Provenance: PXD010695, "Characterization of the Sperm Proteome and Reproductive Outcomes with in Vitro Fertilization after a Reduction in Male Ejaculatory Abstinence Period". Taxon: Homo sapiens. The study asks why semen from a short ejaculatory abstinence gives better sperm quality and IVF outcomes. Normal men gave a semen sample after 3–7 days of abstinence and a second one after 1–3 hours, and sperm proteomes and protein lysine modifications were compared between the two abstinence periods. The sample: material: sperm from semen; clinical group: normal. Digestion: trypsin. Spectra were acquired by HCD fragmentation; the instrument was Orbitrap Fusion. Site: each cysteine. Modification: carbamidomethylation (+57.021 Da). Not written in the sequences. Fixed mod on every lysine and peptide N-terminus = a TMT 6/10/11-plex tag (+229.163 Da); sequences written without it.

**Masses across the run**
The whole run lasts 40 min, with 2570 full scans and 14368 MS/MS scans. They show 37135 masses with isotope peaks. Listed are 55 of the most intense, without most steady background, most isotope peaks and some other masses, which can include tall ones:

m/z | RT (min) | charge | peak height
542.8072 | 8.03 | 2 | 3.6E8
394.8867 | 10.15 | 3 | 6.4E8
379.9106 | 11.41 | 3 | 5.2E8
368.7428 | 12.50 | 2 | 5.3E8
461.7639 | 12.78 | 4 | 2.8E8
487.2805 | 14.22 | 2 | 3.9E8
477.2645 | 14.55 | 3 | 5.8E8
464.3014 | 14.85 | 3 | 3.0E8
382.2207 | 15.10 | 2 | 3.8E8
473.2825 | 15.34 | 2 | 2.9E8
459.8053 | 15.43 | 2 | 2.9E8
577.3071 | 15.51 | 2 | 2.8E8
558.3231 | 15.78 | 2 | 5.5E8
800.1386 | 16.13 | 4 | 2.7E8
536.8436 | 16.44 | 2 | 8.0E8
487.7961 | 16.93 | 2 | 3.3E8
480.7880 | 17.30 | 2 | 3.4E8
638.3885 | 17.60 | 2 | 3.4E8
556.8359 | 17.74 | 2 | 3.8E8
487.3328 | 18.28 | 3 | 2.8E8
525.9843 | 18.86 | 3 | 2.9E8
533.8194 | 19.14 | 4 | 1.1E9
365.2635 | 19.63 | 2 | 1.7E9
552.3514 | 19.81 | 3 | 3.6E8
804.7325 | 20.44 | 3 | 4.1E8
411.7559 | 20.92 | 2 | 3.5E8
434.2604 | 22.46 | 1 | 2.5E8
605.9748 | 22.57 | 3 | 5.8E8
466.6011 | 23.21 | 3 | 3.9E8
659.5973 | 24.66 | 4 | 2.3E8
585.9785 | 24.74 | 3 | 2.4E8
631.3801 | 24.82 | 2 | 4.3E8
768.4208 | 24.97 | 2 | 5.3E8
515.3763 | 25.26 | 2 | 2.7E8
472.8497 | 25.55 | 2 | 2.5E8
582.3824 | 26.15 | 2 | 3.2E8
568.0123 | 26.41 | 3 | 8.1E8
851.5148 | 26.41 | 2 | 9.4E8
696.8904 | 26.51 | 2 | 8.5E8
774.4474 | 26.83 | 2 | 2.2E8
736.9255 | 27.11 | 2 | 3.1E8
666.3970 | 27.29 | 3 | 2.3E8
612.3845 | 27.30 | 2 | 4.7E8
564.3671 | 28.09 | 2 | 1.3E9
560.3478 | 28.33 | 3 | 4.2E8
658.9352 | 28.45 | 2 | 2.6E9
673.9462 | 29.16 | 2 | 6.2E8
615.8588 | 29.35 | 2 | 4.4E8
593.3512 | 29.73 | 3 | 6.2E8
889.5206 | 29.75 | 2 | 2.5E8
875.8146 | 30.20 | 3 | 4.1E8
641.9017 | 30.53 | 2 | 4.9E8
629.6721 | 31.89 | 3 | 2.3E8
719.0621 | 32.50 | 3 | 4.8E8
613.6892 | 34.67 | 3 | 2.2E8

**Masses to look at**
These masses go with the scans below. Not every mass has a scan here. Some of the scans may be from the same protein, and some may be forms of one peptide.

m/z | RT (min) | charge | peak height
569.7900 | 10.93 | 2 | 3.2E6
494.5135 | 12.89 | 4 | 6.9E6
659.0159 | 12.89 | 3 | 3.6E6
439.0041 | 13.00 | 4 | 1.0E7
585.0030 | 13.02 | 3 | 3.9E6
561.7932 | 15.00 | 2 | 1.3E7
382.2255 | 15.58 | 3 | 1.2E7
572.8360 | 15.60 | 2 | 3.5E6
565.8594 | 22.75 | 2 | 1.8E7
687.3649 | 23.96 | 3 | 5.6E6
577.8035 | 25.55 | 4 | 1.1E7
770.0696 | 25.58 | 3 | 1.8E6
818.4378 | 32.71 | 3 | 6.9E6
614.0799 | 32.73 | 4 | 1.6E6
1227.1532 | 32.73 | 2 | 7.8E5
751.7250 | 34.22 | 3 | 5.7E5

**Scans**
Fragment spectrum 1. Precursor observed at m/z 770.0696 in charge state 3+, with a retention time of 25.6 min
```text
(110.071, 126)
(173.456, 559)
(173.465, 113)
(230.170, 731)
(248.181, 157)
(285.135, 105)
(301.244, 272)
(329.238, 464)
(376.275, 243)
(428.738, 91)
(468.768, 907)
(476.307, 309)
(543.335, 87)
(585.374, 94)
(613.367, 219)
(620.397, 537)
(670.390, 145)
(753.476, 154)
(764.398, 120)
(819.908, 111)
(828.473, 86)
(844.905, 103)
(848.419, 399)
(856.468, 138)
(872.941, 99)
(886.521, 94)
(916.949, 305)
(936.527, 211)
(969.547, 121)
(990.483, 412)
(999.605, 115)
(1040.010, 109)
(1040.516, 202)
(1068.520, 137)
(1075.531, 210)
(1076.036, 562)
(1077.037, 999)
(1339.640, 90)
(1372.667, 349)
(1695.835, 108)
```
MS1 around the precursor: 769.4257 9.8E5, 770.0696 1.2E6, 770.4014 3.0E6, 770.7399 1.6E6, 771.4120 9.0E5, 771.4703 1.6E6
Match: VFHGWLQCDCRPFK [firm, 99%]
Protein: Dynein axonemal heavy chain 17 (DNAH17, Q9UFH2)
Assignments: {"110.071": "immonium H", "230.170": "tag ion", "285.135": "int FH", "301.244": "a1", "329.238": "b1", "376.275": "y1", "428.738": "b5++", "468.768": "y5++", "476.307": "b2", "585.374": "a3", "613.367": "b3", "620.397": "y3", "670.390": "b4", "764.398": "prec-NH3+++", "819.908": "y10++", "828.473": "a5", "844.905": "b11++", "848.419": "y11++", "856.468": "b5", "916.949": "y12++", "936.527": "y5", "969.547": "b6", "990.483": "y13++", "1339.640": "y8", "1372.667": "b9", "1695.835": "y11"}

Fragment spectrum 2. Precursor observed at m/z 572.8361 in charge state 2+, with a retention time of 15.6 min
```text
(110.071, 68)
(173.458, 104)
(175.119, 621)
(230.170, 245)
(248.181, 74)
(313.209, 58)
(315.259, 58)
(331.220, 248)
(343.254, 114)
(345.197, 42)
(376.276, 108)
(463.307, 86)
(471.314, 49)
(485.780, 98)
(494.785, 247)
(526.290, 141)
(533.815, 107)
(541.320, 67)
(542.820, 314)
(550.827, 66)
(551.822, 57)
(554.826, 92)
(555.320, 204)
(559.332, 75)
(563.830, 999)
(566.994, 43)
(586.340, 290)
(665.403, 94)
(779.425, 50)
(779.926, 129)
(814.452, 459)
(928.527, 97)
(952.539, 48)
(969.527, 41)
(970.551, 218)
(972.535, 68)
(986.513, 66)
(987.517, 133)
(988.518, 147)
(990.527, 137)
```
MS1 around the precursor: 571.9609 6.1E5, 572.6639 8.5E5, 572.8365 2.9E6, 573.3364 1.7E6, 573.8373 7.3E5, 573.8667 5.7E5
Match: IQDLDRR [good, 95%]
Protein: Dynein axonemal heavy chain 17 (DNAH17, Q9UFH2)
Assignments: {"175.119": "y1", "230.170": "tag ion", "313.209": "y2-H2O", "315.259": "a1", "331.220": "y2", "343.254": "b1", "471.314": "b2", "485.780": "b6++", "541.320": "y4-H2O", "559.332": "y4", "563.830": "prec-H2O++", "586.340": "b3", "814.452": "b5", "952.539": "b6-H2O", "970.551": "b6"}

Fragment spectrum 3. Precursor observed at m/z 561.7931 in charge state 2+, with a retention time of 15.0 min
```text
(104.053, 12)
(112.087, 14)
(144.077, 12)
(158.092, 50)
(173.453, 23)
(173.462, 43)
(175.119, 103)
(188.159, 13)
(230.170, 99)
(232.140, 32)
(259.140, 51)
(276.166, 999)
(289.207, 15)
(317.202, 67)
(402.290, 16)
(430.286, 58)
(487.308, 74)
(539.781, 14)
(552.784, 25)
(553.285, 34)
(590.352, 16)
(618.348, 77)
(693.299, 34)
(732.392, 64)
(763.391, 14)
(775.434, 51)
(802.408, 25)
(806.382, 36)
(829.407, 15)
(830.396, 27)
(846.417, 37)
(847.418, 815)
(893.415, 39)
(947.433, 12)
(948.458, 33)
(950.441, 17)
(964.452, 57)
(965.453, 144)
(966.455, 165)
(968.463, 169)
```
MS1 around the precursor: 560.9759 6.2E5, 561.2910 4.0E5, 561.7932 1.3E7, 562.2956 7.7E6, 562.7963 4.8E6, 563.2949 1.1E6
Match: SLGMNDTR [firm, 99%]
Protein: Dynein axonemal heavy chain 17 (DNAH17, Q9UFH2)
Assignments: {"104.053": "immonium M", "112.087": "immonium R-NH3", "158.092": "y1-NH3", "175.119": "y1", "230.170": "tag ion", "259.140": "y2-NH3", "276.166": "y2", "289.207": "a1", "317.202": "b1", "402.290": "a2", "430.286": "b2", "487.308": "b3", "552.784": "prec-H2O++", "553.285": "prec-H2O++ isotope", "590.352": "a4", "618.348": "b4", "693.299": "y6", "732.392": "b5", "806.382": "y7", "829.407": "b6-H2O", "830.396": "b6-NH3", "847.418": "b6", "948.458": "b7"}

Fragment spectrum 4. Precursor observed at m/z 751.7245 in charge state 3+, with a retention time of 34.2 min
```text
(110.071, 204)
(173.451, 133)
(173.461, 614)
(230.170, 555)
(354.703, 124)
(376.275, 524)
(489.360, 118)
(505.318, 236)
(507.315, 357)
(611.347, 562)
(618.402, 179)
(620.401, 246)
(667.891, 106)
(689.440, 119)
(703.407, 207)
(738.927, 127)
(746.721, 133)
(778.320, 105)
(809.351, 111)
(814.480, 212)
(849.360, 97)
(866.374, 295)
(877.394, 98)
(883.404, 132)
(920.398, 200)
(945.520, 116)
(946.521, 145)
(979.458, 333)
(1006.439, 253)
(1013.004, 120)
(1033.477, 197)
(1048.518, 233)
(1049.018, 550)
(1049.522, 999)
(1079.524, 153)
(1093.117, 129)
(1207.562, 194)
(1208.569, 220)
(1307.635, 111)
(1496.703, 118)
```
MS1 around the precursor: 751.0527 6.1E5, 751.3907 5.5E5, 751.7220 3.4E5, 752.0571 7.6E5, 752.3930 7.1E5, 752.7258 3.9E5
Match: EGDYDGLVEVMGHLMK with an M+2 precursor [firm, 99%]
Protein: Dynein axonemal heavy chain 17 (DNAH17, Q9UFH2)
Assignments: {"110.071": "immonium H", "230.170": "tag ion", "376.275": "y1", "507.315": "y2", "620.401": "y3", "809.351": "b5", "814.480": "y5", "866.374": "b6", "945.520": "y6", "946.521": "y6 isotope", "979.458": "b7", "1207.562": "b9", "1208.569": "b9 isotope"}

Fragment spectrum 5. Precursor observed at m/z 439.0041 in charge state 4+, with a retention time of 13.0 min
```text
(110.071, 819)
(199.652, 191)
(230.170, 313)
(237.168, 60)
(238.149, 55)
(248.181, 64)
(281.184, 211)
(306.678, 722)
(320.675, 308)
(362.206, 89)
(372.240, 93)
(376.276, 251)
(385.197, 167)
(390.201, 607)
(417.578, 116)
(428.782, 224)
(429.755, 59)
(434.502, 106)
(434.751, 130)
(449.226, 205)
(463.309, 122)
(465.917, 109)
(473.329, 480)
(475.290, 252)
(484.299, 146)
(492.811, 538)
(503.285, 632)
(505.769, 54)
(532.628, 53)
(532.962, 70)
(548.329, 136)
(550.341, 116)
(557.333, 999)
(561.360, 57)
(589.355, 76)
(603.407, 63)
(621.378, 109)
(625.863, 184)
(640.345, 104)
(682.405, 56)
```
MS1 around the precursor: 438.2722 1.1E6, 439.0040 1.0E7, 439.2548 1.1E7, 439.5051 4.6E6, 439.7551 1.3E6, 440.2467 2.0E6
Match: CIHEQLNRPK [firm, 99%]
Protein: Dynein axonemal heavy chain 17 (DNAH17, Q9UFH2)
Assignments: {"110.071": "immonium H", "230.170": "tag ion", "237.168": "y2++", "320.675": "b3++", "362.206": "a1", "372.240": "y4++", "376.276": "y1", "385.197": "b4++", "390.201": "b1", "417.578": "y8+++", "428.782": "y5++", "434.502": "prec-H2O++++", "434.751": "prec-NH3++++", "449.226": "b5++", "473.329": "y2", "475.290": "a2", "484.299": "y6-NH3++", "492.811": "y6++", "503.285": "b2", "505.769": "b6++", "548.329": "y7-H2O++", "557.333": "y7++", "625.863": "y8++", "640.345": "b3", "682.405": "y9++"}

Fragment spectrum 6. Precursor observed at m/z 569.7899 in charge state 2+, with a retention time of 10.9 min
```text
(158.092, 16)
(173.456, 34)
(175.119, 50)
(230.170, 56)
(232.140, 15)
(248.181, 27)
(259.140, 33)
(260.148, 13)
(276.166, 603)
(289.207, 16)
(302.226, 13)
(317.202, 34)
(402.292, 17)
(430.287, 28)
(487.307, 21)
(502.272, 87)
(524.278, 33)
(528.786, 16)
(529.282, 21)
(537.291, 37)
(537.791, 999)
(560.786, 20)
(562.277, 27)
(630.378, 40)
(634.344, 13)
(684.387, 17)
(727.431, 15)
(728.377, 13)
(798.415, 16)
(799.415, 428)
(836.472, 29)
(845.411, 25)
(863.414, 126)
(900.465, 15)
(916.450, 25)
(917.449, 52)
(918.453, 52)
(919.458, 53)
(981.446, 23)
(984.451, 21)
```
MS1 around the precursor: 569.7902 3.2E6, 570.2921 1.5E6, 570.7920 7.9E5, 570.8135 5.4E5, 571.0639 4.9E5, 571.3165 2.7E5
Against scan 3, this peptide measures about 15.99 Da heavier. The peaks in common include scan 3's b1, b2, b3, y1 and y2. Shifted by that mass: that scan's b4 to 634.344, b6 to 863.414.
Match: SLGM(+15.99)NDTR [firm, 99%]
Protein: Dynein axonemal heavy chain 17 (DNAH17, Q9UFH2)
Assignments: {"158.092": "y1-NH3", "175.119": "y1", "230.170": "tag ion", "259.140": "y2-NH3", "276.166": "y2", "289.207": "a1", "317.202": "b1", "402.292": "a2", "430.287": "b2", "487.307": "b3", "537.791": "prec-CH4SO++", "560.786": "prec-H2O++", "634.344": "b4", "684.387": "b5-CH4SO", "799.415": "b6-CH4SO", "863.414": "b6", "900.465": "b7-CH4SO"}

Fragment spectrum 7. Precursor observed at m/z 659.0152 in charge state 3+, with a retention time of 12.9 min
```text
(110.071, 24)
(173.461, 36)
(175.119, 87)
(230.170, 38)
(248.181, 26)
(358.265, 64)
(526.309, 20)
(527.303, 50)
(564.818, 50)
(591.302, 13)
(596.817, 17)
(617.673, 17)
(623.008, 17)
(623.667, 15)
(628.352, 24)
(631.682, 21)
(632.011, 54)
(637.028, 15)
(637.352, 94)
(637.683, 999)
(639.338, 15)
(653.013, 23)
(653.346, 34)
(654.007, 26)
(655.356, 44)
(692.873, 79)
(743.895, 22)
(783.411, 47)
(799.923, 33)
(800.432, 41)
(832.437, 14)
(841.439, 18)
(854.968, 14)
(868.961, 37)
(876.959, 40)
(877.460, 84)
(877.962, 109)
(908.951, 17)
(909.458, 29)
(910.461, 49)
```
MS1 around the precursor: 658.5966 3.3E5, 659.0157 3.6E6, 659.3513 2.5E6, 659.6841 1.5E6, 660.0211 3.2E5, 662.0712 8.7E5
Match: M(+15.99)VDEKDQETLHR [firm, 99%]
Protein: Dynein axonemal heavy chain 17 (DNAH17, Q9UFH2)
Assignments: {"110.071": "immonium H", "175.119": "y1", "230.170": "tag ion", "526.309": "y4", "527.303": "b3-CH4SO", "591.302": "b3", "596.817": "b6++", "628.352": "y8++", "637.683": "prec-CH4SO+++", "653.013": "prec-H2O+++", "653.346": "prec-NH3+++", "655.356": "y5", "692.873": "y9++", "783.411": "y6", "799.923": "y11++", "832.437": "b10++"}

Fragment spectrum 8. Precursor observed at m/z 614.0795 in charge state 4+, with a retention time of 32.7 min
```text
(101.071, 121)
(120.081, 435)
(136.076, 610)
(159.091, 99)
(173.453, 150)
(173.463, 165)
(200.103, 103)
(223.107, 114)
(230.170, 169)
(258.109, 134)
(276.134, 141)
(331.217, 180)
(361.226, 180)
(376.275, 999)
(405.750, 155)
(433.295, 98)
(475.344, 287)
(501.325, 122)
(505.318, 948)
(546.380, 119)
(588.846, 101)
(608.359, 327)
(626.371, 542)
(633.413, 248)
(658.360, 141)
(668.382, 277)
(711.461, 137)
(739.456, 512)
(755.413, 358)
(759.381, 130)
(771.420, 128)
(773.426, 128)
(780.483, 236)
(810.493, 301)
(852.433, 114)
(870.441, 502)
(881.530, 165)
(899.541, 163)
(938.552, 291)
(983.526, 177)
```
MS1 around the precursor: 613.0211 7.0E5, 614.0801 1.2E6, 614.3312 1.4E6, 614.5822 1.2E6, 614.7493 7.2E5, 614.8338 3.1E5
Match: TPPTLAQFQEQIDSYEK [firm, 99%]
Protein: Dynein axonemal heavy chain 17 (DNAH17, Q9UFH2)
Assignments: {"101.071": "immonium Q", "120.081": "immonium F", "136.076": "immonium Y", "200.103": "int AQ", "230.170": "tag ion", "258.109": "int QE", "276.134": "int QF", "331.217": "b1", "376.275": "y1", "505.318": "y2", "608.359": "b4-H2O", "626.371": "b4", "658.360": "int PTLAQF", "668.382": "y3", "739.456": "b5", "755.413": "y4", "810.493": "b6", "852.433": "y5-H2O", "870.441": "y5", "938.552": "b7", "983.526": "y6"}
Probably co-isolated: TGLPLSTYFSAVK (3+, m/z 614.70): y2 475.344, b3 501.325, y3 546.380, y4 633.413, b5 711.461, y5 780.483, b7 899.541

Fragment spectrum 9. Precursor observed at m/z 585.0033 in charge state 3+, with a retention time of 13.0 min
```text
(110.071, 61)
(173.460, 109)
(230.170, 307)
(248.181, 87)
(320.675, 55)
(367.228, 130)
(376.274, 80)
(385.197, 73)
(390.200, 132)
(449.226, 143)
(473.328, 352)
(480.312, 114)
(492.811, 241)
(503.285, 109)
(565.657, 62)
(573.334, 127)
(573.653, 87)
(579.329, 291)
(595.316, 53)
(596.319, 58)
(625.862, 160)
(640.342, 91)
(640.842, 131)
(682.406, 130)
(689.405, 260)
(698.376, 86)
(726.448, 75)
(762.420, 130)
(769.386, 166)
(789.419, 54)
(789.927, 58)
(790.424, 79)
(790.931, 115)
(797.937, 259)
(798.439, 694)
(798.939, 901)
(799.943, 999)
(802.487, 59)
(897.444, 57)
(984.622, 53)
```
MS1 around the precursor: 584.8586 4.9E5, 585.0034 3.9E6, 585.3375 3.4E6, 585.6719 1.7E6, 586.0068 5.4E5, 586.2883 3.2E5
Same neutral mass as scan 5, in a different charge state and at about the same time. The peaks in common include that scan's b3++, b4++, b5++, y1, y2, y6++, y8++ and y9++.
Match: CIHEQLNRPK [firm, 99%]
Protein: Dynein axonemal heavy chain 17 (DNAH17, Q9UFH2)
Assignments: {"110.071": "immonium H", "230.170": "tag ion", "320.675": "b3++", "376.274": "y1", "385.197": "b4++", "390.200": "b1", "449.226": "b5++", "473.328": "y2", "492.811": "y6++", "503.285": "b2", "579.329": "prec-NH3+++", "625.862": "y8++", "640.342": "b3", "640.842": "b8++", "682.406": "y9++", "726.448": "y4-NH3", "769.386": "b4", "897.444": "b5", "984.622": "y6"}

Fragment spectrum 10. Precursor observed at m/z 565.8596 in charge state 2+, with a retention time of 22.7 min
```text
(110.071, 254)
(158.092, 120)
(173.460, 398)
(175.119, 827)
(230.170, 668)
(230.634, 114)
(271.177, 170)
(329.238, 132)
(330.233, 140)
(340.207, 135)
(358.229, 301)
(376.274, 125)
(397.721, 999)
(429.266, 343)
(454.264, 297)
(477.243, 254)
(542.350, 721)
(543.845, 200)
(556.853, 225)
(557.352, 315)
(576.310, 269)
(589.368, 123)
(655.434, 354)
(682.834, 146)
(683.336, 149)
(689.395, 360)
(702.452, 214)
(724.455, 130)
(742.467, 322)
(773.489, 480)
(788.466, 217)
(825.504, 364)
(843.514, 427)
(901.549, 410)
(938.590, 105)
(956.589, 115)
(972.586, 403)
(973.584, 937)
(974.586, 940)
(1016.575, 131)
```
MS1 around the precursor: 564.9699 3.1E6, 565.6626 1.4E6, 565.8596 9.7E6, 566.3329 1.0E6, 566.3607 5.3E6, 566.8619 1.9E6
Match: QALLSTIR [firm, 99%]
Protein: Dynein axonemal heavy chain 17 (DNAH17, Q9UFH2)
Assignments: {"158.092": "y1-NH3", "175.119": "y1", "230.170": "tag ion", "271.177": "y2-NH3", "330.233": "a1", "358.229": "b1", "429.266": "b2", "542.350": "b3", "556.853": "prec-H2O++", "589.368": "y5", "655.434": "b4", "702.452": "y6", "724.455": "b5-H2O", "742.467": "b5", "773.489": "y7", "825.504": "b6-H2O", "843.514": "b6", "938.590": "b7-H2O"}

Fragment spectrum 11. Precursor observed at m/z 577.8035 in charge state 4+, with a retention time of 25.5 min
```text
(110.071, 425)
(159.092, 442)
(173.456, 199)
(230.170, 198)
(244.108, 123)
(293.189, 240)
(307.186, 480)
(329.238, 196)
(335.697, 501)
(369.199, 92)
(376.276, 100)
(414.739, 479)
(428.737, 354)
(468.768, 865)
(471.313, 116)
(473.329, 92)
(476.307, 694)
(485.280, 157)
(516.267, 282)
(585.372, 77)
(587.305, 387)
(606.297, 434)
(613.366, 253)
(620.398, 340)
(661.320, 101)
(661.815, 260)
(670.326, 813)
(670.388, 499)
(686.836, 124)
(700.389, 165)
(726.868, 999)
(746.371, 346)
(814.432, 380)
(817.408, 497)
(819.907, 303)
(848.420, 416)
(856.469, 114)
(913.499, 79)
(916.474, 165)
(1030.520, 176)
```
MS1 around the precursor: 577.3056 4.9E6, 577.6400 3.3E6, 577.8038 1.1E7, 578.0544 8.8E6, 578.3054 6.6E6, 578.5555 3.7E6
Same neutral mass as scan 1, in a different charge state and at about the same time. Recurring here: scan 1's b4, b5, b5++, y1, y3, y5++, y10++ and y11++.
Match: VFHGWLQCDCRPFK [firm, 99%]
Protein: Dynein axonemal heavy chain 17 (DNAH17, Q9UFH2)
Assignments: {"110.071": "immonium H", "159.092": "immonium W", "230.170": "tag ion", "244.108": "int GW", "307.186": "b3++", "329.238": "b1", "335.697": "b4++", "376.276": "y1", "428.737": "b5++", "468.768": "y5++", "476.307": "b2", "485.280": "b6++", "585.372": "a3", "606.297": "y7++", "613.366": "b3", "620.398": "y3", "661.320": "y8-H2O++", "661.815": "y8-NH3++", "670.326": "y8++", "670.388": "b4", "686.836": "b9++", "726.868": "y9++", "819.907": "y10++", "848.420": "y11++", "856.469": "b5"}

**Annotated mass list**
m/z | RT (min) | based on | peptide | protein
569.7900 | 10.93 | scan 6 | SLGM(+15.99)NDTR | DNAH17
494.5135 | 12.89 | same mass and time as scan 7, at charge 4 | M(+15.99)VDEKDQETLHR | DNAH17
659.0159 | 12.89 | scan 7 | M(+15.99)VDEKDQETLHR | DNAH17
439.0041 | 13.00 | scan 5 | CIHEQLNRPK | DNAH17
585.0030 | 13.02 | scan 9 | CIHEQLNRPK | DNAH17
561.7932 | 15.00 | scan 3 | SLGMNDTR | DNAH17
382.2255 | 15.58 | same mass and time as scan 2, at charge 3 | IQDLDRR | DNAH17
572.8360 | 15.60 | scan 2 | IQDLDRR | DNAH17
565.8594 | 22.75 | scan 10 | QALLSTIR | DNAH17
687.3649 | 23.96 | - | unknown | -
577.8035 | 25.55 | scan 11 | VFHGWLQCDCRPFK | DNAH17
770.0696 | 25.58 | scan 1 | VFHGWLQCDCRPFK | DNAH17
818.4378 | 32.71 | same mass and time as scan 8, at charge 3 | TPPTLAQFQEQIDSYEK | DNAH17
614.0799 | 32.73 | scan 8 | TPPTLAQFQEQIDSYEK | DNAH17
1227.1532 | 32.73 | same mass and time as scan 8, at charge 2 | TPPTLAQFQEQIDSYEK | DNAH17
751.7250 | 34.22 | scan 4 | EGDYDGLVEVMGHLMK with an M+2 precursor | DNAH17

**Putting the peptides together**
- Scans 1, 2, 3, 4, 5, 6, 7, 8, 9, 10 and 11: 8 peptides of Dynein axonemal heavy chain 17 (DNAH17, Q9UFH2). These scans cover residues 240-249, 497-503, 1028-1044, 1057-1078, 1116-1131, 2696-2707 and 2903-2910 of its 4462 residues.